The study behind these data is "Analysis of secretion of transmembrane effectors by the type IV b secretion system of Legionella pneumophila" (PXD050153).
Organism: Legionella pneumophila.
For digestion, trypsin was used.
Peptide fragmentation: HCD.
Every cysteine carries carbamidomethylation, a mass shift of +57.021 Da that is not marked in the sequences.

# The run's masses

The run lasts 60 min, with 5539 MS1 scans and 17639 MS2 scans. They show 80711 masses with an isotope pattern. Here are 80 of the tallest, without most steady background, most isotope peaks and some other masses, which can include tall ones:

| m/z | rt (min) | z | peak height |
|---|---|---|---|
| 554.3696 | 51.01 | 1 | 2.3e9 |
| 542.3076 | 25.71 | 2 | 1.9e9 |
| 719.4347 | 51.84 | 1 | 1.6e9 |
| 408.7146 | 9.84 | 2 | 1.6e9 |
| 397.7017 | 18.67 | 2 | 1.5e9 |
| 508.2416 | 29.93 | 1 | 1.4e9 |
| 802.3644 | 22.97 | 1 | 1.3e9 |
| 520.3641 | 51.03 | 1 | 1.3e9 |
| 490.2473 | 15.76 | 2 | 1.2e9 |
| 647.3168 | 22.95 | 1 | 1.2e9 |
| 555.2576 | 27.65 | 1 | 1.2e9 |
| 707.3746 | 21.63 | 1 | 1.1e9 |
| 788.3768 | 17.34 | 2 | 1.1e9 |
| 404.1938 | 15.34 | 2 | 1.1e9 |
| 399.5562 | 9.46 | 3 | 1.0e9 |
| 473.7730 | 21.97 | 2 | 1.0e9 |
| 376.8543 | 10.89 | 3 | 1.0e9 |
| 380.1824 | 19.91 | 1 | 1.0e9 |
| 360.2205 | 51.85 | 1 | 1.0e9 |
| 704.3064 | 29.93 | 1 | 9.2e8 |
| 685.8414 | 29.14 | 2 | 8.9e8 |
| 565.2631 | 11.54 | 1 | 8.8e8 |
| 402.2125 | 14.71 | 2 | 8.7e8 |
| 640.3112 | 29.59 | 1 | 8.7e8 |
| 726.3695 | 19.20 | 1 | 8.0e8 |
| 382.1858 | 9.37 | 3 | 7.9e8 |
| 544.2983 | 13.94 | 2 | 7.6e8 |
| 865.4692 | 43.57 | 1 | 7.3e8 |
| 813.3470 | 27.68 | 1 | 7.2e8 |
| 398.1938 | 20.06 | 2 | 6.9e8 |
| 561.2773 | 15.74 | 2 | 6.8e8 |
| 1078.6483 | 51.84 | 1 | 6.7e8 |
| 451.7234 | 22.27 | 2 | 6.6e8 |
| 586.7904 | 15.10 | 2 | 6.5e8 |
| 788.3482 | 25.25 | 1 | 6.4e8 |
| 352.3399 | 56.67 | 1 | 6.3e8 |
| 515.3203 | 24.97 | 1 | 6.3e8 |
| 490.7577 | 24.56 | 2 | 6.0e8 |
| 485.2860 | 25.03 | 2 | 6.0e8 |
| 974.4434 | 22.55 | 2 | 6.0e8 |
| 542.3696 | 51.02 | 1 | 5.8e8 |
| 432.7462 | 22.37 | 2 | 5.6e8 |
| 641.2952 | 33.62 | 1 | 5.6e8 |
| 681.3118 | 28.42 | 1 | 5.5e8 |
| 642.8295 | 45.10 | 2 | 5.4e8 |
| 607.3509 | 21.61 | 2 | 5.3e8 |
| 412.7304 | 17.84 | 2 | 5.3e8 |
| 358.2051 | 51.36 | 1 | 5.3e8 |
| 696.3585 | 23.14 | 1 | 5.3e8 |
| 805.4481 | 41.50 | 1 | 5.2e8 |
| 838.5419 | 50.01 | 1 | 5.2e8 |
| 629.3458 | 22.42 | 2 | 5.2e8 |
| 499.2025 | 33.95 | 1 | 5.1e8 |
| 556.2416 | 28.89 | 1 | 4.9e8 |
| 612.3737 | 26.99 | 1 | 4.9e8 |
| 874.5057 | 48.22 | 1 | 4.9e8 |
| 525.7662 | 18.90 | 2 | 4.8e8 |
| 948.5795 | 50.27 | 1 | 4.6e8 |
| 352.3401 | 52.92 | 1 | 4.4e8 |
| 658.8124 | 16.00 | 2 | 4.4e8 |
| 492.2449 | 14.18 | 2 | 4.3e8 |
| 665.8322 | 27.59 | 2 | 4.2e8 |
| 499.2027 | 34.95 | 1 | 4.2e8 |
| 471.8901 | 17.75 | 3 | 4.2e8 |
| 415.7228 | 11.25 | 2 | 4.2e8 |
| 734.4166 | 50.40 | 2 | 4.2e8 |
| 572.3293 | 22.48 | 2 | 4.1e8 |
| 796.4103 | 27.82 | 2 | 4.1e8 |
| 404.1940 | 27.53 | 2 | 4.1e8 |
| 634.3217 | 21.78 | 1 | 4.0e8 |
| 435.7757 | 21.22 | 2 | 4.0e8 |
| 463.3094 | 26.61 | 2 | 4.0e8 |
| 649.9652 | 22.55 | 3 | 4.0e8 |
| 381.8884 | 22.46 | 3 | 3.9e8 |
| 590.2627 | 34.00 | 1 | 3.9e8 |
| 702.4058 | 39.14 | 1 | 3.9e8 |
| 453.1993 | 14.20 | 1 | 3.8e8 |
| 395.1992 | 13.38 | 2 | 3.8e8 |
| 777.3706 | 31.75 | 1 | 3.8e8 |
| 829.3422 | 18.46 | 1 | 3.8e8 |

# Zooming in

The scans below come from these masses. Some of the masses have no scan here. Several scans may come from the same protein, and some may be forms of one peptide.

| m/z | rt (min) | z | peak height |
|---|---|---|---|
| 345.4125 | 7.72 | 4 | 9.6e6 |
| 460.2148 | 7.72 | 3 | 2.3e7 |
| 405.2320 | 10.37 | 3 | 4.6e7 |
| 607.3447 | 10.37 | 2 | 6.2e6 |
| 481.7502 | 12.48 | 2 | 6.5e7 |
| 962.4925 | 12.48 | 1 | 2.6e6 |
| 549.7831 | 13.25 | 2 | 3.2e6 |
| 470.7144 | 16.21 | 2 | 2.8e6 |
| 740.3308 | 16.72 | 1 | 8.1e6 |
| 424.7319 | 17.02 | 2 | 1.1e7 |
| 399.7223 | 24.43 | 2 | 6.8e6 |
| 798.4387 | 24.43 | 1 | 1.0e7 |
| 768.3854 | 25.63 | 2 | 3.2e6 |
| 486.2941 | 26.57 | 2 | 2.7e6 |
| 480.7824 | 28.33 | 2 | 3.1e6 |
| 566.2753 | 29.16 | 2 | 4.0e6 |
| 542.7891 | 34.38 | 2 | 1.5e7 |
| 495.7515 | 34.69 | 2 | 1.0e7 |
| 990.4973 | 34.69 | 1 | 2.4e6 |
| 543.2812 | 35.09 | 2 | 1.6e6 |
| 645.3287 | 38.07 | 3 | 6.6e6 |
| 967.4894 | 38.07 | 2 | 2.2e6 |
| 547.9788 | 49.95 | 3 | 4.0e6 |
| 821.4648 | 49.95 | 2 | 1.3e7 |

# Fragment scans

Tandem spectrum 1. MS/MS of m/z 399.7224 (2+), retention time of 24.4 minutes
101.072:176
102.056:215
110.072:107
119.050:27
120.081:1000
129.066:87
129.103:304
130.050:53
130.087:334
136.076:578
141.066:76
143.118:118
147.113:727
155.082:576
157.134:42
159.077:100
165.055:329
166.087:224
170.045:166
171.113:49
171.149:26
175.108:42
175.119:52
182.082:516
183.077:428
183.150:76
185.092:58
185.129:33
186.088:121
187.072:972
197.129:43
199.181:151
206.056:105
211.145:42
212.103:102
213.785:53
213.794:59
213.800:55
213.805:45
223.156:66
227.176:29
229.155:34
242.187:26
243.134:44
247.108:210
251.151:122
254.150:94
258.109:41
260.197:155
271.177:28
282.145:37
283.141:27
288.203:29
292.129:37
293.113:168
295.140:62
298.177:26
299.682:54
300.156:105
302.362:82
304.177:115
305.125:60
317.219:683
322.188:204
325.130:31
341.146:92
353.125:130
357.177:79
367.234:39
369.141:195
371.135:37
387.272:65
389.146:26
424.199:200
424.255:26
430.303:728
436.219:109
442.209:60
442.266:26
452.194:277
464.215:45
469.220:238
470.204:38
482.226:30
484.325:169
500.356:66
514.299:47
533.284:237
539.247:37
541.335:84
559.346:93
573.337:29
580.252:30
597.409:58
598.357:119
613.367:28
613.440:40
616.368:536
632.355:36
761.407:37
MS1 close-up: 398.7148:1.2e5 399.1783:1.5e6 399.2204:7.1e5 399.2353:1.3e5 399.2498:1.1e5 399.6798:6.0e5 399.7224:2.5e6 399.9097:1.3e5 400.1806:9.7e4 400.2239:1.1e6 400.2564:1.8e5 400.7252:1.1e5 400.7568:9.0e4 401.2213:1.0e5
Call: [-17.0265]-QAGELGIK
ID confidence: 99%
Protein: Protein HflC (hflC, A0A2S6FBK2)
Fragment ions: 147.11: y1 | 260.20: y2 | 317.22: y3 | 430.30: y4 | 559.35: y5 | 616.37: y6 | 183.08: b2 | 369.14: b4 | 482.23: b5 | 539.25: b6 | 129.10: y1-H2O | 130.09: y1-NH3 | 242.19: y2-H2O | 541.34: y5-H2O | 598.36: y6-H2O | 299.68: y6-H2O++ | 464.22: b5-H2O | 155.08: a2 | 212.10: a3 | 341.15: a4 | 258.11: int AGE | 282.15: int GEL-H2O | 300.16: int GEL | 357.18: int GELG | 101.07: imm(Q) | 102.06: imm(E)

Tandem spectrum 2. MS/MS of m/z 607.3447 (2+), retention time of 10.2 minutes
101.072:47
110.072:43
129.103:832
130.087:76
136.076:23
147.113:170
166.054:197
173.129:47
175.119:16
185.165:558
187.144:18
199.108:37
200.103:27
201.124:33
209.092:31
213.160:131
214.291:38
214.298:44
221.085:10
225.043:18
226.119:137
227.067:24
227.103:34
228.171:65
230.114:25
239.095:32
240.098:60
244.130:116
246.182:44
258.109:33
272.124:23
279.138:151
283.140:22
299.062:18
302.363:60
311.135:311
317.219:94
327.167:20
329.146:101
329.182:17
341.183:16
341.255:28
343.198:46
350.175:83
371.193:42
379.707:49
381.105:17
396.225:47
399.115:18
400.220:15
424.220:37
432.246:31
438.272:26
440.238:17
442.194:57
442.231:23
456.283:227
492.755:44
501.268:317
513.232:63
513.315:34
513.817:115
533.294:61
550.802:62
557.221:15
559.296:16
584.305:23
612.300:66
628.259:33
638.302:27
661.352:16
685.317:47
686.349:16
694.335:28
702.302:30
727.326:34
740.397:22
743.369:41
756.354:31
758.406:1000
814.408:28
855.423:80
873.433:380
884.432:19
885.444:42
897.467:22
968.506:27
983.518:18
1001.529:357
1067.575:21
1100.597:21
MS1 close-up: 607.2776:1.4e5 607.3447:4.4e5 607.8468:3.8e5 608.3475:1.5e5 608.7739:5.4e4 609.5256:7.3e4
Call: LVKDPQTDAVK
ID confidence: 99%
Protein: Protein HflC (hflC, A0A2S6FBK2)
Fragment ions: 147.11: y1 | 246.18: y2 | 317.22: y3 | 432.25: y4 | 533.29: y5 | 661.35: y6 | 758.41: y7 | 379.71: y7++ | 873.43: y8 | 1001.53: y9 | 501.27: y9++ | 1100.60: y10 | 550.80: y10++ | 213.16: b2 | 341.26: b3 | 456.28: b4 | 897.47: b8 | 968.51: b9 | 1067.58: b10 | 129.10: y1-H2O | 130.09: y1-NH3 | 228.17: y2-H2O | 740.40: y7-H2O | 371.19: y7-NH3++ | 855.42: y8-H2O | 983.52: y9-H2O | 492.76: y9-NH3++ | 438.27: b4-H2O | 440.24: b8-H2O++ | 185.17: a2 | 226.12: int PQ | 230.11: int QT | 244.13: int KD | 327.17: int PQT | 341.18: int KDP | 343.20: int VKD | 442.19: int DPQT | 513.23: int PQTDA | 612.30: int PQTDAV | 101.07: imm(Q)

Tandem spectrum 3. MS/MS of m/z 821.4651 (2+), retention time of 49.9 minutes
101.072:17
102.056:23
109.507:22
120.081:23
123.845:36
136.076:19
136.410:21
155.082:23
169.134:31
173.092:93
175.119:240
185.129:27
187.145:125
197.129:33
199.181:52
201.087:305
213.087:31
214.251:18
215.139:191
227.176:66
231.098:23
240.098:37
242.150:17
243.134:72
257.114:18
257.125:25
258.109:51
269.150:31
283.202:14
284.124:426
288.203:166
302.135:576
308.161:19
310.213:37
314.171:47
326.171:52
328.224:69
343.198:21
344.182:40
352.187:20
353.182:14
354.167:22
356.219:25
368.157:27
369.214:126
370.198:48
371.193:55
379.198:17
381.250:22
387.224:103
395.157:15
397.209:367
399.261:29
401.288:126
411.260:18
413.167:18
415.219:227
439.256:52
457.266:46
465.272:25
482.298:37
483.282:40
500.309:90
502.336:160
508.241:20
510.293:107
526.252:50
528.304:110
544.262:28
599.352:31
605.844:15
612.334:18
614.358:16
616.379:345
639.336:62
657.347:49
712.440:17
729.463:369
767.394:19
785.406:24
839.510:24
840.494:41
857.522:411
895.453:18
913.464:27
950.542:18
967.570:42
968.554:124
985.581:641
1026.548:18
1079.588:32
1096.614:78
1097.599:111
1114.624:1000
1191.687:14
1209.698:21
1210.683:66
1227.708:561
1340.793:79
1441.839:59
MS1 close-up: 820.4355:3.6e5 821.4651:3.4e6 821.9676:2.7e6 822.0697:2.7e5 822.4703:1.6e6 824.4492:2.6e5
Call: AETLLEQQLNTLLR
ID confidence: 99%
Protein: Protein HflC (hflC, A0A2S6FBK2)
Fragment ions: 175.12: y1 | 288.20: y2 | 401.29: y3 | 502.34: y4 | 616.38: y5 | 729.46: y6 | 857.52: y7 | 985.58: y8 | 1114.62: y9 | 1227.71: y10 | 614.36: y10++ | 1340.79: y11 | 1441.84: y12 | 201.09: b2 | 302.14: b3 | 415.22: b4 | 528.30: b5 | 657.35: b6 | 785.41: b7 | 913.46: b8 | 1026.55: b9 | 599.35: y5-NH3 | 712.44: y6-NH3 | 839.51: y7-H2O | 840.49: y7-NH3 | 967.57: y8-H2O | 968.55: y8-NH3 | 1096.61: y9-H2O | 1097.60: y9-NH3 | 1209.70: y10-H2O | 1210.68: y10-NH3 | 605.84: y10-NH3++ | 284.12: b3-H2O | 397.21: b4-H2O | 510.29: b5-H2O | 639.34: b6-H2O | 767.39: b7-H2O | 895.45: b8-H2O | 173.09: a2 | 387.22: a4 | 500.31: a5 | 187.15: int TL-CO | 197.13: int TL-H2O | 199.18: int LL-CO | 213.09: int ET-H2O | 215.14: int TL | 227.18: int LL | 231.10: int ET | 240.10: int EQ-H2O | 242.15: int QL | 243.13: int LE | 257.13: int QQ | 258.11: int EQ | 310.21: int TLL-H2O | 326.17: int ETL-H2O | 328.22: int TLL | 344.18: int ETL | 353.18: int LEQ-H2O | 356.22: int LLE | 371.19: int LEQ | 457.27: int ETLL | 101.07: imm(Q) | 102.06: imm(E)

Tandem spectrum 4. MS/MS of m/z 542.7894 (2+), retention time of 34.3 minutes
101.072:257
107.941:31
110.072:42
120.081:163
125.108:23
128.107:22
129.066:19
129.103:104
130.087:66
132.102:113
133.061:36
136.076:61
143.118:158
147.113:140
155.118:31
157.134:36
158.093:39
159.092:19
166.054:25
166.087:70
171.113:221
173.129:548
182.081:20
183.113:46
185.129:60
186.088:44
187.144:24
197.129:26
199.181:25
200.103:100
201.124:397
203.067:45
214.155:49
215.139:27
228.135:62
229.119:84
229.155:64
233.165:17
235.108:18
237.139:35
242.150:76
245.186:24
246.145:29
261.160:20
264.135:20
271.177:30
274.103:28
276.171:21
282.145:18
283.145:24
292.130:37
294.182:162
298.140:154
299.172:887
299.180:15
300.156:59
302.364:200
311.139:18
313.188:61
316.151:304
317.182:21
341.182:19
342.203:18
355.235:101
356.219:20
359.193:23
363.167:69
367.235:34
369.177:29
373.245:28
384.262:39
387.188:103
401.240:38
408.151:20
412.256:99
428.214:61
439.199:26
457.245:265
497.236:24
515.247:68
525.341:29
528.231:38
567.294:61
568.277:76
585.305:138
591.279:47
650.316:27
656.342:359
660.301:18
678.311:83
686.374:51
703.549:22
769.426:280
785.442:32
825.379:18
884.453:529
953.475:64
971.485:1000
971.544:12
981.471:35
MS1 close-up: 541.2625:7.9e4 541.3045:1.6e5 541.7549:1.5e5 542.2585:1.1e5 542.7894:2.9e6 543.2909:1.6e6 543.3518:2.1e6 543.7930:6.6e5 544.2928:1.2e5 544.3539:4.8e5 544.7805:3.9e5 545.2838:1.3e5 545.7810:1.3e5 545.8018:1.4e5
Call: ISDLAQYFK
ID confidence: 99%
Protein: Protein HflC (hflC, A0A2S6FBK2)
Fragment ions: 147.11: y1 | 294.18: y2 | 457.25: y3 | 585.31: y4 | 656.34: y5 | 769.43: y6 | 884.45: y7 | 971.49: y8 | 201.12: b2 | 316.15: b3 | 129.10: y1-H2O | 130.09: y1-NH3 | 276.17: y2-H2O | 567.29: y4-H2O | 568.28: y4-NH3 | 953.48: y8-H2O | 183.11: b2-H2O | 298.14: b3-H2O | 173.13: a2 | 157.13: int LA-CO | 185.13: int LA | 200.10: int AQ | 203.07: int SD | 229.12: int DL | 264.14: int QY-CO | 283.15: int YF-CO | 292.13: int QY | 300.16: int DLA | 311.14: int YF | 313.19: int LAQ | 363.17: int AQY | 387.19: int SDLA | 428.21: int DLAQ | 439.20: int QYF | 101.07: imm(Q) | 120.08: imm(F) | 136.08: imm(Y)

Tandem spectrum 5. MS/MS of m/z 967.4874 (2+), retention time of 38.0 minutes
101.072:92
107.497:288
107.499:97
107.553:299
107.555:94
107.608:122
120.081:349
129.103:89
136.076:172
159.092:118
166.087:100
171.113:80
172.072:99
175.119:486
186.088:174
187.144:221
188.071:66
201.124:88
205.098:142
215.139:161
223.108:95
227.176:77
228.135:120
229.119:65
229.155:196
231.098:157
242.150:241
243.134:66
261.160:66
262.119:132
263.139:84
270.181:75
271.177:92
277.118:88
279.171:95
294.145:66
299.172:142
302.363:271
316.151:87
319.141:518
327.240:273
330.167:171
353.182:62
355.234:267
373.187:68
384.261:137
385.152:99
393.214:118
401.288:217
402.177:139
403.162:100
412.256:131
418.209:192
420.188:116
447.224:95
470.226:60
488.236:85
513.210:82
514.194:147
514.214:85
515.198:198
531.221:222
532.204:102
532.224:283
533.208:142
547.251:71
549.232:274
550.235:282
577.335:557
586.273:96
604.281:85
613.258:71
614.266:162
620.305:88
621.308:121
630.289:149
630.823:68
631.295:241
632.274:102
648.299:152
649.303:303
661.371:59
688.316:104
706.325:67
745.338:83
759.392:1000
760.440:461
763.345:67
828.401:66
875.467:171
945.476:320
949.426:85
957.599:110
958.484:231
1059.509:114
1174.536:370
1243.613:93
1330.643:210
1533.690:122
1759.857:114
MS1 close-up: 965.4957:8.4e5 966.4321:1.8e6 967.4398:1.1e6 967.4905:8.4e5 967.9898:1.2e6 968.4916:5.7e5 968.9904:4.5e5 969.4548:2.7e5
Call: TISDAVSGGRDDVMEILR
ID confidence: 99%
Protein: Protein HflC (hflC, A0A2S6FBK2)
Fragment ions: 175.12: y1 | 401.29: y3 | 661.37: y5 | 760.44: y6 | 875.47: y7 | 630.82: y11++ | 759.39: y14++ | 215.14: b2 | 488.24: b5 | 1059.51: b11 | 1174.54: b12 | 1533.69: b15 | 1759.86: b17 | 271.18: y2-NH3 | 384.26: y3-NH3 | 1243.61: y11-NH3 | 1330.64: y12-NH3 | 470.23: b5-H2O | 187.14: a2 | 958.48: parent-H2O++ | 316.15: int ISD

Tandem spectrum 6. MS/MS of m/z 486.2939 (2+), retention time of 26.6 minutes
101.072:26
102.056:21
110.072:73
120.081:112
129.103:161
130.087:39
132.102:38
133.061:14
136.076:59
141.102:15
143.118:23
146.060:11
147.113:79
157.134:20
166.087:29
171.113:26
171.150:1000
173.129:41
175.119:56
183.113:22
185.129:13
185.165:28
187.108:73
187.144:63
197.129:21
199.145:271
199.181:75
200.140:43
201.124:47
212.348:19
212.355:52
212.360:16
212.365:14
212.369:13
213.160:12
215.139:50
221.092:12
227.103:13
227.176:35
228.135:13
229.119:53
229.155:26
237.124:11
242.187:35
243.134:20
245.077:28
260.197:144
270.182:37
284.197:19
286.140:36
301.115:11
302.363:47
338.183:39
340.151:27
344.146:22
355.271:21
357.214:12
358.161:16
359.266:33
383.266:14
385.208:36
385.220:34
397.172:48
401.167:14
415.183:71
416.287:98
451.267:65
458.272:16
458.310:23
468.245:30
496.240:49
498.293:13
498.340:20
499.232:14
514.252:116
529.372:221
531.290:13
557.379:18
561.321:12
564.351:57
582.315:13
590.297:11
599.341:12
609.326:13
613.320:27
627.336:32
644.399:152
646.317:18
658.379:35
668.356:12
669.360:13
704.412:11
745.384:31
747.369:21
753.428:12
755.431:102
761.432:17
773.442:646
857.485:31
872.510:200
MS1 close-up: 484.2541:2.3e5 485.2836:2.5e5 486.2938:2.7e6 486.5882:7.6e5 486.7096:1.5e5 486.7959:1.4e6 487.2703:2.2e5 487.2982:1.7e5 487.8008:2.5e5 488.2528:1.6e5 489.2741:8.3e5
Call: VVEDLGVLK
ID confidence: 99%
Protein: Peptidoglycan D,D-transpeptidase FtsI (ftsI_1, A0A129GGN6)
Fragment ions: 147.11: y1 | 260.20: y2 | 359.27: y3 | 416.29: y4 | 529.37: y5 | 644.40: y6 | 773.44: y7 | 872.51: y8 | 199.15: b2 | 613.32: b6 | 129.10: y1-H2O | 130.09: y1-NH3 | 242.19: y2-H2O | 755.43: y7-H2O | 171.15: a2 | 143.12: int LG-CO | 171.11: int LG | 185.17: int VL-CO | 201.12: int VE-CO | 213.16: int VL | 229.12: int VE | 245.08: int ED | 270.18: int LGV | 286.14: int DLG | 340.15: int EDL-H2O | 344.15: int VED | 358.16: int EDL | 383.27: int LGVL | 385.21: int DLGV | 415.18: int EDLG | 102.06: imm(E)

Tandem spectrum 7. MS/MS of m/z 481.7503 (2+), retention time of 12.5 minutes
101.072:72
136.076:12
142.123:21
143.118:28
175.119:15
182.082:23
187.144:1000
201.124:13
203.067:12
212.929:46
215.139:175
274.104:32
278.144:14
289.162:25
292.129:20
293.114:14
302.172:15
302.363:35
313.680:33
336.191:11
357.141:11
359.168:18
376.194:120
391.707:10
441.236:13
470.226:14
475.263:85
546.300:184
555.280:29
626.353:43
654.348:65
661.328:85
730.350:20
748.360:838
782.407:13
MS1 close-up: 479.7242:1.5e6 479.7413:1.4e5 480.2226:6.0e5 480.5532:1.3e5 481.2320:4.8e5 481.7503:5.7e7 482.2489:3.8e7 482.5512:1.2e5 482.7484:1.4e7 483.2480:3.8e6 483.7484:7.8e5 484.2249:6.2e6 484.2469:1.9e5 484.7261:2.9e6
Call: TISDAVSGGR
ID confidence: 99%
Protein: Protein HflC (hflC, A0A2S6FBK2)
Fragment ions: 175.12: y1 | 289.16: y3 | 376.19: y4 | 475.26: y5 | 546.30: y6 | 661.33: y7 | 748.36: y8 | 215.14: b2 | 302.17: b3 | 359.17: y4-NH3 | 730.35: y8-H2O | 470.23: b5-H2O | 187.14: a2 | 201.12: int IS | 203.07: int SD | 274.10: int SDA

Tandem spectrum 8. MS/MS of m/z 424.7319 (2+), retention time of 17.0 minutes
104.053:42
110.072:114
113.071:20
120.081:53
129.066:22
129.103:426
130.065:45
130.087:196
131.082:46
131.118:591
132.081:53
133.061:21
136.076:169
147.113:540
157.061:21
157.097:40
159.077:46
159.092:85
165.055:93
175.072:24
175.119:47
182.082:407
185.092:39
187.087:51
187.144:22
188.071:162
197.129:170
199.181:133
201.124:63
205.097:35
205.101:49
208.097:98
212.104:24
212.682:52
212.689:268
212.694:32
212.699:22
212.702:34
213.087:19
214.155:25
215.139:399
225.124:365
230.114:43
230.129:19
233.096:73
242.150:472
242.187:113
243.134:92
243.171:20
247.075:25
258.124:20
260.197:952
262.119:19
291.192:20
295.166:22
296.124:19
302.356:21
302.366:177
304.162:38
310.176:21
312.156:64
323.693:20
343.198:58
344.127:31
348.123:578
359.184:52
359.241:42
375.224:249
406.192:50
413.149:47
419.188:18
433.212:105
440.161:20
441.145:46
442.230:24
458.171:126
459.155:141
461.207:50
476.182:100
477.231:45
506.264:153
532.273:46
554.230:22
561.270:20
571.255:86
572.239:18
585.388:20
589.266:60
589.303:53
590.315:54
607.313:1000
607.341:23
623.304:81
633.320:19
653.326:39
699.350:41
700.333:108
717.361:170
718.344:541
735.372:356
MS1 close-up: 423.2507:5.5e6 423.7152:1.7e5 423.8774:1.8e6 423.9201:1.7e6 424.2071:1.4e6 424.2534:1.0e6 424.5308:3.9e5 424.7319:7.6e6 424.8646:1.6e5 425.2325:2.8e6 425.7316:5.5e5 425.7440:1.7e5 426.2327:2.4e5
Call: IQTMDIK
ID confidence: 99%
Protein: Protein HflC (hflC, A0A2S6FBK2)
Fragment ions: 147.11: y1 | 260.20: y2 | 375.22: y3 | 506.26: y4 | 607.31: y5 | 304.16: y5++ | 735.37: y6 | 242.15: b2 | 343.20: b3 | 589.27: b5 | 129.10: y1-H2O | 130.09: y1-NH3 | 242.19: y2-H2O | 243.17: y2-NH3 | 589.30: y5-H2O | 717.36: y6-H2O | 718.34: y6-NH3 | 359.18: y6-H2O++ | 225.12: b2-NH3 | 571.26: b5-H2O | 572.24: b5-NH3 | 214.16: a2 | 561.27: a5 | 205.10: int TM-CO | 212.10: int QT-H2O | 230.11: int QT | 233.10: int TM | 247.08: int MD | 348.12: int TMD | 461.21: int TMDI | 476.18: int QTMD | 104.05: imm(M)

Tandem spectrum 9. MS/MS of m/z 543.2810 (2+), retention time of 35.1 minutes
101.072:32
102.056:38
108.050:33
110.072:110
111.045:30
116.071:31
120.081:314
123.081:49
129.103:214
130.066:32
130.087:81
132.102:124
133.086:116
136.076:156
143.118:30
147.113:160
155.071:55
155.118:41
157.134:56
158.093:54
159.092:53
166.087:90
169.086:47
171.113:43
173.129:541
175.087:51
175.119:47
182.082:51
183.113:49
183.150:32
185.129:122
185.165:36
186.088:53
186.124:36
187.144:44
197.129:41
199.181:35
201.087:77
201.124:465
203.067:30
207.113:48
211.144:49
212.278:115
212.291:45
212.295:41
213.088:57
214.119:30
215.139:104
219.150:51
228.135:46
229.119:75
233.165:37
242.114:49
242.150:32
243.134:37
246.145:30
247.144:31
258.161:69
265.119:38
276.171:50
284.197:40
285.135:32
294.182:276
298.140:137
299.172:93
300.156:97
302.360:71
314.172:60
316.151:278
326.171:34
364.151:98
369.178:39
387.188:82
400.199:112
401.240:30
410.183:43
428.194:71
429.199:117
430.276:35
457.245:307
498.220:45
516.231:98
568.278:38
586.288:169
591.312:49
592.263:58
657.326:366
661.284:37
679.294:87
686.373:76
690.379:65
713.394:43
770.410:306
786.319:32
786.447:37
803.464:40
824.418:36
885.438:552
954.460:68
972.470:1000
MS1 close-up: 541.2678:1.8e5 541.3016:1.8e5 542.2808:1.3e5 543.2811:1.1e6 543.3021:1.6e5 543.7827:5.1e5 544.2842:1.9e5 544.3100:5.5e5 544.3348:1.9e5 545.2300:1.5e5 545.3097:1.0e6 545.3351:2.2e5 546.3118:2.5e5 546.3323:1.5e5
Against scan 4, the neutral mass is about 0.98 Da heavier. The peaks in common include scan 4's b2, b3, y1, y2 and y3. Moved by the same mass: scan 4's y4 to 586.29, y5 to 657.33, y6 to 770.41, y7 to 885.44, y8 to 972.47.
Call: ISDLAQ[+0.9840]YFK
ID confidence: 99%
Protein: Protein HflC (hflC, A0A2S6FBK2)
Fragment ions: 147.11: y1 | 294.18: y2 | 457.25: y3 | 586.29: y4 | 657.33: y5 | 770.41: y6 | 885.44: y7 | 972.47: y8 | 201.12: b2 | 316.15: b3 | 129.10: y1-H2O | 130.09: y1-NH3 | 276.17: y2-H2O | 568.28: y4-H2O | 285.14: y4-NH3++ | 954.46: y8-H2O | 183.11: b2-H2O | 298.14: b3-H2O | 173.13: a2 | 157.13: int LA-CO | 185.13: int LA | 201.09: int AQ[+0.9840] | 203.07: int SD | 229.12: int DL | 300.16: int DLA | 314.17: int LAQ[+0.9840] | 364.15: int AQ[+0.9840]Y | 387.19: int SDLA | 429.20: int DLAQ[+0.9840] | 120.08: imm(F) | 136.08: imm(Y)

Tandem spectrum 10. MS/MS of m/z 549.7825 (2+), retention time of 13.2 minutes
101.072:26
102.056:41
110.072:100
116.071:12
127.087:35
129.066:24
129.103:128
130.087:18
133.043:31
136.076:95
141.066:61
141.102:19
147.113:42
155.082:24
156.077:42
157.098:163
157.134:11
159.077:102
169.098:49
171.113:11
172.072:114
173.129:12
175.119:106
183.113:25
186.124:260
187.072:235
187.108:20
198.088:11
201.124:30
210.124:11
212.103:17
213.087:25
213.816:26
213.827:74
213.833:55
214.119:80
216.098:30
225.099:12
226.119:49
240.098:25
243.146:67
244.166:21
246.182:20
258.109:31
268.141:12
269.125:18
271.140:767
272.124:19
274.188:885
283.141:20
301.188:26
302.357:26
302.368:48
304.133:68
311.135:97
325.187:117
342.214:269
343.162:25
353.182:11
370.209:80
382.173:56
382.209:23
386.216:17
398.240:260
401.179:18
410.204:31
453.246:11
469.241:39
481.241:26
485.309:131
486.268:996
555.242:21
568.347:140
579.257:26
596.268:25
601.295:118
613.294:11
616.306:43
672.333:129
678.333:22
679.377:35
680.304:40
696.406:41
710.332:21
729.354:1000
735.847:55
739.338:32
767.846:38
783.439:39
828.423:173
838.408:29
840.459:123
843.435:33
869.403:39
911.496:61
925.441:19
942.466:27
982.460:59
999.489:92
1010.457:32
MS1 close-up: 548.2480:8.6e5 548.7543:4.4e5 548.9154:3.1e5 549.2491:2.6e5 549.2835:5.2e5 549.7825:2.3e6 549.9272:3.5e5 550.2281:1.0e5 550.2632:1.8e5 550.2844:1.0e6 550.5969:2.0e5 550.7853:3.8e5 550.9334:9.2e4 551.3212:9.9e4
Call: VGNVGADPDVR
ID confidence: 99%
Protein: Single-stranded DNA-binding protein (ssb, A0AAN5TAB0)
Fragment ions: 175.12: y1 | 274.19: y2 | 486.27: y4 | 601.30: y5 | 672.33: y6 | 729.35: y7 | 828.42: y8 | 942.47: y9 | 999.49: y10 | 157.10: b2 | 271.14: b3 | 370.21: b4 | 613.29: b7 | 469.24: y4-NH3 | 925.44: y9-NH3 | 982.46: y10-NH3 | 353.18: b4-NH3 | 410.20: b5-NH3 | 481.24: b6-NH3 | 596.27: b7-NH3 | 129.10: a2 | 243.15: a3 | 342.21: a4 | 101.07: int GA-CO | 129.07: int GA | 159.08: int AD-CO | 172.07: int GN | 186.12: int NV-CO | 187.07: int AD | 213.09: int DP | 214.12: int NV | 343.16: int VGAD

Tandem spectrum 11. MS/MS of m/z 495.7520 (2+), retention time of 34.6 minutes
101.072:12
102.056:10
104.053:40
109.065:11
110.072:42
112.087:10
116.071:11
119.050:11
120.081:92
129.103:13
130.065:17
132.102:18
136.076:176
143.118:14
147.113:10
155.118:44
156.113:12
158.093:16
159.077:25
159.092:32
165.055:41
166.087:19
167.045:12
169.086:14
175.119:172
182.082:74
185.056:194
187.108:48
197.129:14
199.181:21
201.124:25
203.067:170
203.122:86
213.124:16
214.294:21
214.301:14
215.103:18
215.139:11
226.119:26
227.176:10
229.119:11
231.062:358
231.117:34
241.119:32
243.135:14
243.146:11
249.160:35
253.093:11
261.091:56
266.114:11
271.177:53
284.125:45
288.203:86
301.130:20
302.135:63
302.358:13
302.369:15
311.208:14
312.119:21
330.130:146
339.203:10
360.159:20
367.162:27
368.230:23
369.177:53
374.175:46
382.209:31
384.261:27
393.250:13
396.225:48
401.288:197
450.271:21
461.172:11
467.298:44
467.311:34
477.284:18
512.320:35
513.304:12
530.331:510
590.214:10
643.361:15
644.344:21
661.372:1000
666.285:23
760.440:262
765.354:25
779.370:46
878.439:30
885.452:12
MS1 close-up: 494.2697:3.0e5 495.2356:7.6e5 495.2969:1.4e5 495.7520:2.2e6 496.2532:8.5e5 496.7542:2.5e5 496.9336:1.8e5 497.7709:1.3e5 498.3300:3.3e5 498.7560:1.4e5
Against scan 5, the neutral mass is about 943.47 Da lighter. Shared peaks include scan 5's y1, y3, y5 and y6. Shifted by that mass: scan 5's b12 to 231.06 (b2 here), b15 to 590.21 (b5 here).
Call: DDVMEILR
ID confidence: 99%
Protein: Protein HflC (hflC, A0A2S6FBK2)
Fragment ions: 175.12: y1 | 288.20: y2 | 401.29: y3 | 530.33: y4 | 661.37: y5 | 760.44: y6 | 231.06: b2 | 330.13: b3 | 461.17: b4 | 590.21: b5 | 158.09: y1-NH3 | 271.18: y2-NH3 | 384.26: y3-NH3 | 512.32: y4-H2O | 513.30: y4-NH3 | 643.36: y5-H2O | 644.34: y5-NH3 | 312.12: b3-H2O | 203.07: a2 | 302.14: a3 | 187.11: int DV-CO | 199.18: int IL-CO | 203.12: int VM-CO | 215.10: int DV | 215.14: int EI-CO | 227.18: int IL | 231.12: int VM | 243.14: int EI | 261.09: int ME | 360.16: int VME | 374.18: int MEI | 102.06: imm(E) | 104.05: imm(M) | 112.09: imm(R-NH3)

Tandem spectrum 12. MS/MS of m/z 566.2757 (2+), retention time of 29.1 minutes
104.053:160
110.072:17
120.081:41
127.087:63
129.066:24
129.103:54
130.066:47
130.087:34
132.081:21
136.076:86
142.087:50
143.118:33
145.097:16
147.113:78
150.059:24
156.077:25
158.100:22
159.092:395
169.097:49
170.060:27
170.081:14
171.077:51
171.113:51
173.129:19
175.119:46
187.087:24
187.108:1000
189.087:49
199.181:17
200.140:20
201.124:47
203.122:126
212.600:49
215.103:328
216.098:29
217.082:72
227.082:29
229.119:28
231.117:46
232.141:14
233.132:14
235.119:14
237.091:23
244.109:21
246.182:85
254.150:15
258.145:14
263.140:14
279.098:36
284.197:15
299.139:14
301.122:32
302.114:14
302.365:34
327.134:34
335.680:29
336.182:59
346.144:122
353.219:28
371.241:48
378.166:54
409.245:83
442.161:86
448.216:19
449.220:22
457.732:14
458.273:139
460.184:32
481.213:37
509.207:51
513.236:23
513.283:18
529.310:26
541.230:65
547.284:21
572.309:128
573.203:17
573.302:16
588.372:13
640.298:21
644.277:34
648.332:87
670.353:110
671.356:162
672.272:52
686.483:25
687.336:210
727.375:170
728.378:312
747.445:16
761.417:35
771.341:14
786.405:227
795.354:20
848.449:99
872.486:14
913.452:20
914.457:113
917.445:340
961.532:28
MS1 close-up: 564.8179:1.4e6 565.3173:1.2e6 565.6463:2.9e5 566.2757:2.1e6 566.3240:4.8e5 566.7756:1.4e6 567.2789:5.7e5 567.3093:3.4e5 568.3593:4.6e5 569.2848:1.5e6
Call: DVMVDYYVK
ID confidence: 99%
Protein: Protein HflC (hflC, A0A2S6FBK2)
Fragment ions: 147.11: y1 | 246.18: y2 | 409.25: y3 | 572.31: y4 | 687.34: y5 | 786.41: y6 | 917.45: y7 | 215.10: b2 | 346.14: b3 | 129.10: y1-H2O | 130.09: y1-NH3 | 187.11: a2 | 203.12: int VM-CO | 231.12: int VM | 263.14: int YV | 279.10: int DY | 299.14: int YY-CO | 327.13: int YY | 378.17: int VDY | 442.16: int DYY | 509.21: int MVDY | 541.23: int VDYY | 104.05: imm(M) | 136.08: imm(Y)

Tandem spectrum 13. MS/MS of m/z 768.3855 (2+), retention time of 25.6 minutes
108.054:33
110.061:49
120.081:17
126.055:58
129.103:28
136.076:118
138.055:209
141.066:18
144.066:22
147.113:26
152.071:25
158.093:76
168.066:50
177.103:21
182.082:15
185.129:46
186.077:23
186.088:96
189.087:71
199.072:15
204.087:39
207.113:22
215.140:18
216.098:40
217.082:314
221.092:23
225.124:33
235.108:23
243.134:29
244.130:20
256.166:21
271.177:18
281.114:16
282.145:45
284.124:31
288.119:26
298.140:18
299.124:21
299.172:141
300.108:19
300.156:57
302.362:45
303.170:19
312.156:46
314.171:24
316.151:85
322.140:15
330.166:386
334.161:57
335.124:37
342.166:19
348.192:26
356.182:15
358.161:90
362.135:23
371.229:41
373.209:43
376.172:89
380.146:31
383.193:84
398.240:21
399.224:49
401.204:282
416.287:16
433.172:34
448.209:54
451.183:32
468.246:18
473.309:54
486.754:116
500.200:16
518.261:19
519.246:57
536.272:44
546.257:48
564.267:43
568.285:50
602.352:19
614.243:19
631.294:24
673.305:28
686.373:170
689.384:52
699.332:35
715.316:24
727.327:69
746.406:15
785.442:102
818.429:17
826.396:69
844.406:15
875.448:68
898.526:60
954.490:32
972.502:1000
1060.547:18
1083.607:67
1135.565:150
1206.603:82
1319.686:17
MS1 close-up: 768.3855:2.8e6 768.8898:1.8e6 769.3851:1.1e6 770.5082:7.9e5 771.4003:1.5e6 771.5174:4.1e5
Call: SELAYPGESEGGIVK
ID confidence: 99%
Protein: Peptidoglycan D,D-transpeptidase FtsI (ftsI_1, A0A129GGN6)
Fragment ions: 147.11: y1 | 416.29: y4 | 473.31: y5 | 602.35: y6 | 689.38: y7 | 818.43: y8 | 875.45: y9 | 972.50: y10 | 486.75: y10++ | 1135.57: y11 | 568.29: y11++ | 1206.60: y12 | 1319.69: y13 | 217.08: b2 | 330.17: b3 | 401.20: b4 | 564.27: b5 | 129.10: y1-H2O | 954.49: y10-H2O | 199.07: b2-H2O | 312.16: b3-H2O | 383.19: b4-H2O | 546.26: b5-H2O | 189.09: a2 | 373.21: a4 | 536.27: a5 | 185.13: int LA | 207.11: int AY-CO | 215.14: int EL-CO | 225.12: int EL-H2O | 235.11: int AY | 243.13: int EL | 284.12: int PGE | 314.17: int ELA | 348.19: int LAY | 500.20: int PGESE | 136.08: imm(Y)

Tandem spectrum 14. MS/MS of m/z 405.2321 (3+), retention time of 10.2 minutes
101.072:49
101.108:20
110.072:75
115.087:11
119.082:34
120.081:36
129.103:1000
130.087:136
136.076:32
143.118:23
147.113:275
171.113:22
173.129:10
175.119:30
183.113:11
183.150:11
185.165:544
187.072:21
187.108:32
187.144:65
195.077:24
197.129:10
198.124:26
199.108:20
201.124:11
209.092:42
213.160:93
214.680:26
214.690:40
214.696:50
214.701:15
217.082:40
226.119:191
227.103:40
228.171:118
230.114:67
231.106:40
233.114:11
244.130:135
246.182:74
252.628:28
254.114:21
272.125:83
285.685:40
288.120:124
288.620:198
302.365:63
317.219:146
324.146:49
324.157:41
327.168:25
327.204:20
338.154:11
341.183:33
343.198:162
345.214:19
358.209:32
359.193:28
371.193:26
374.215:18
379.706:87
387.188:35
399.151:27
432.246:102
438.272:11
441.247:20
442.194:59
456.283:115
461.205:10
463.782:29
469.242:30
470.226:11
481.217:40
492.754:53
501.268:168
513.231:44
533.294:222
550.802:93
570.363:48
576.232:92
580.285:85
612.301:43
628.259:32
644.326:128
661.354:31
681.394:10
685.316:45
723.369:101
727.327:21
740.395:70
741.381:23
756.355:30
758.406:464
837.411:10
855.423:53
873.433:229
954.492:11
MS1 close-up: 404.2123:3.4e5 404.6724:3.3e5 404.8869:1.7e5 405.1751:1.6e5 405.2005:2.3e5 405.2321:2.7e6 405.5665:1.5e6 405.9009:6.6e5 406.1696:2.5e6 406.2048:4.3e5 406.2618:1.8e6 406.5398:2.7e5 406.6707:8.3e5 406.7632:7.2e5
Same neutral mass as scan 2, at another charge and at about the same time. The peaks in common include that scan's y4, y5, y6, y7, y7++, y8, y9++ and y10++.
Call: LVKDPQTDAVK
ID confidence: 99%
Protein: Protein HflC (hflC, A0A2S6FBK2)
Fragment ions: 147.11: y1 | 246.18: y2 | 317.22: y3 | 432.25: y4 | 533.29: y5 | 661.35: y6 | 758.41: y7 | 379.71: y7++ | 873.43: y8 | 501.27: y9++ | 550.80: y10++ | 213.16: b2 | 456.28: b4 | 681.39: b6 | 129.10: y1-H2O | 130.09: y1-NH3 | 228.17: y2-H2O | 644.33: y6-NH3 | 740.40: y7-H2O | 741.38: y7-NH3 | 371.19: y7-NH3++ | 855.42: y8-H2O | 492.75: y9-NH3++ | 438.27: b4-H2O | 185.17: a2 | 143.12: int AV-CO | 171.11: int AV | 187.07: int DA | 198.12: int PQ-CO | 217.08: int TD | 226.12: int PQ | 230.11: int QT | 244.13: int KD | 288.12: int TDA | 327.17: int PQT | 341.18: int KDP | 343.20: int VKD | 387.19: int TDAV | 442.19: int DPQT | 469.24: int KDPQ | 513.23: int PQTDA | 612.30: int PQTDAV | 101.07: imm(Q) | 101.11: imm(K)

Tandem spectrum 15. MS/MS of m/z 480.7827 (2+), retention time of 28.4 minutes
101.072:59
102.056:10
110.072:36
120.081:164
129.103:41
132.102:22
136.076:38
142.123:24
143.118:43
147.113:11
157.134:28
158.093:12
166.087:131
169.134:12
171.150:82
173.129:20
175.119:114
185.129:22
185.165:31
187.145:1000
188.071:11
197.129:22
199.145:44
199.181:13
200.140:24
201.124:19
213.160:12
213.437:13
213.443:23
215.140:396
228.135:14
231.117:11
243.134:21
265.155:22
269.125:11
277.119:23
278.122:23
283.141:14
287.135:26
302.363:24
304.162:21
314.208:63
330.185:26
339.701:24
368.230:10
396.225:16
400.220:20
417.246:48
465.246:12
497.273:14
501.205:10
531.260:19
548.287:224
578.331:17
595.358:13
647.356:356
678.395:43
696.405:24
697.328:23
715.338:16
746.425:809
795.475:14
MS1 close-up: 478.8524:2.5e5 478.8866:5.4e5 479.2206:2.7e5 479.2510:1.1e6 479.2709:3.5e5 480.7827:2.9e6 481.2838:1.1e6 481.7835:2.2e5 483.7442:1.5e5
Call: TIVVMIER
ID confidence: 99%
Protein: Small ribosomal subunit protein uS17 (rpsQ, Q5ZYN4)
Fragment ions: 175.12: y1 | 304.16: y2 | 417.25: y3 | 548.29: y4 | 647.36: y5 | 746.43: y6 | 215.14: b2 | 314.21: b3 | 158.09: y1-NH3 | 287.14: y2-NH3 | 400.22: y3-NH3 | 531.26: y4-NH3 | 197.13: b2-H2O | 187.15: a2 | 171.15: int VV-CO | 185.17: int IV-CO | 199.15: int VV | 213.16: int IV | 231.12: int VM | 243.13: int IE | 330.19: int VVM | 102.06: imm(E)

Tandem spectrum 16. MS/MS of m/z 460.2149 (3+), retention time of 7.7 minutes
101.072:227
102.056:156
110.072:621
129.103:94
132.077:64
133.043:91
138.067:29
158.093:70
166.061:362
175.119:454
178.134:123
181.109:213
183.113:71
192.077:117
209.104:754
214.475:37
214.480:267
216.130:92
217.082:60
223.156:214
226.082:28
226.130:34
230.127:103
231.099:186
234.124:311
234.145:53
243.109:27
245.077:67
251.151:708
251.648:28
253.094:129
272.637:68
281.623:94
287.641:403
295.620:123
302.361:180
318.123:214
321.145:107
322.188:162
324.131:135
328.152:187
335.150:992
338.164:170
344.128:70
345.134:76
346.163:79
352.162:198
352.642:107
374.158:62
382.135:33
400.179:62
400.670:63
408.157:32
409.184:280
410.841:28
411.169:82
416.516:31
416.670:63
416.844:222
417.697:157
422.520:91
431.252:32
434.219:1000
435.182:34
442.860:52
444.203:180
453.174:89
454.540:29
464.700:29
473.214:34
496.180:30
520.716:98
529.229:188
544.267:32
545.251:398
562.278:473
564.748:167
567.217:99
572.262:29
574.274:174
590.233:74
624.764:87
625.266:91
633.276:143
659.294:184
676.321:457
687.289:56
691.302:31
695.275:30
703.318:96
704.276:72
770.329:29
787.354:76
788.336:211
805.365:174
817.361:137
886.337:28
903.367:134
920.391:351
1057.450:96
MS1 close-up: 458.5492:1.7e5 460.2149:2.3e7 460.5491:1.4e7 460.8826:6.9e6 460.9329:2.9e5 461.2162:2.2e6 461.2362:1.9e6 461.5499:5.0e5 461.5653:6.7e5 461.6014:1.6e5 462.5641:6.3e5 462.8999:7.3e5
Call: LHAHDENQVCR
ID confidence: 99%
Protein: Small ribosomal subunit protein uS17 (rpsQ, Q5ZYN4)
Fragment ions: 175.12: y1 | 335.15: y2 | 434.22: y3 | 562.28: y4 | 676.32: y5 | 805.37: y6 | 920.39: y7 | 1057.45: y8 | 529.23: y8++ | 564.75: y9++ | 633.28: y10++ | 422.52: y10+++ | 251.15: b2 | 322.19: b3 | 230.13: b4++ | 574.27: b5 | 287.64: b5++ | 703.32: b6 | 352.16: b6++ | 817.36: b7 | 409.18: b7++ | 473.21: b8++ | 158.09: y1-NH3 | 318.12: y2-NH3 | 544.27: y4-H2O | 545.25: y4-NH3 | 659.29: y5-NH3 | 787.35: y6-H2O | 788.34: y6-NH3 | 903.37: y7-NH3 | 520.72: y8-NH3++ | 624.76: y10-NH3++ | 400.18: b7-H2O++ | 400.67: b7-NH3++ | 464.70: b8-NH3++ | 223.16: a2 | 454.54: parent-NH3+++ | 181.11: int HA-CO | 209.10: int HA | 217.08: int DE-CO | 243.11: int NQ | 245.08: int DE | 253.09: int HD | 324.13: int AHD | 346.16: int HAH | 382.14: int HDE | 453.17: int AHDE | 496.18: int HDEN | 101.07: imm(Q) | 102.06: imm(E) | 110.07: imm(H) | 133.04: imm(C(cam)) | 625.27: y10-NH3++ isotope

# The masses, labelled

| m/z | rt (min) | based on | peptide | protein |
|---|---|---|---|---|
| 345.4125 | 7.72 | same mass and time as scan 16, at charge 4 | LHAHDENQVCR | rpsQ |
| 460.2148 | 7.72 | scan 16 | LHAHDENQVCR | rpsQ |
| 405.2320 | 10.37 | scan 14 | LVKDPQTDAVK | hflC |
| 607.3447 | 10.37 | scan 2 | LVKDPQTDAVK | hflC |
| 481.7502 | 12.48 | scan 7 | TISDAVSGGR | hflC |
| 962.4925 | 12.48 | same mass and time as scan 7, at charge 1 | TISDAVSGGR | hflC |
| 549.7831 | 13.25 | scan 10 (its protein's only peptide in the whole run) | VGNVGADPDVR | ssb (rests on one peptide) |
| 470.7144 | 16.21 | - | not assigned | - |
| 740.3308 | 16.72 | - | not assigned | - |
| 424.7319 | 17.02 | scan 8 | IQTMDIK | hflC |
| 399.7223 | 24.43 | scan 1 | [-17.0265]-QAGELGIK | hflC |
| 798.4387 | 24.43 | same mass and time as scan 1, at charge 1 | [-17.0265]-QAGELGIK | hflC |
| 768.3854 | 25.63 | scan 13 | SELAYPGESEGGIVK | Peptidoglycan D,D-transpeptidase FtsI (A0A129GGN6) |
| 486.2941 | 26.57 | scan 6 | VVEDLGVLK | Peptidoglycan D,D-transpeptidase FtsI (A0A129GGN6) |
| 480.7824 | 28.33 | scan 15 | TIVVMIER | rpsQ |
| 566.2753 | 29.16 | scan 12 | DVMVDYYVK | hflC |
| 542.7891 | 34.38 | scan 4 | ISDLAQYFK | hflC |
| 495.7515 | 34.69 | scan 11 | DDVMEILR | hflC |
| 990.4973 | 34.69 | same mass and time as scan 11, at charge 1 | DDVMEILR | hflC |
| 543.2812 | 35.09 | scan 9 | ISDLAQ[+0.9840]YFK | hflC |
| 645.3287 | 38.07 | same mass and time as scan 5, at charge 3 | TISDAVSGGRDDVMEILR | hflC |
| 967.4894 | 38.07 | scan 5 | TISDAVSGGRDDVMEILR | hflC |
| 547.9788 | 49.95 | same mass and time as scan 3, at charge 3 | AETLLEQQLNTLLR | hflC |
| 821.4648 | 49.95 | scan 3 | AETLLEQQLNTLLR | hflC |

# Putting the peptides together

- Scans 1, 2, 3, 4, 5, 7, 8, 9, 11, 12 and 14: 9 peptides of Protein HflC (hflC, A0A2S6FBK2). These scans cover residues 42-52, 75-81, 92-100, 103-111, 120-133, 140-157 and 163-170 of its 306 residues.
- Scans 6 and 13: 2 peptides of Peptidoglycan D,D-transpeptidase FtsI (ftsI_1, A0A129GGN6). These scans cover residues 198-206 and 373-387 of its 553 residues.
- Scans 15 and 16: 2 peptides of Small ribosomal subunit protein uS17 (rpsQ, Q5ZYN4). These scans cover residues 24-31 and 48-58 of its 84 residues.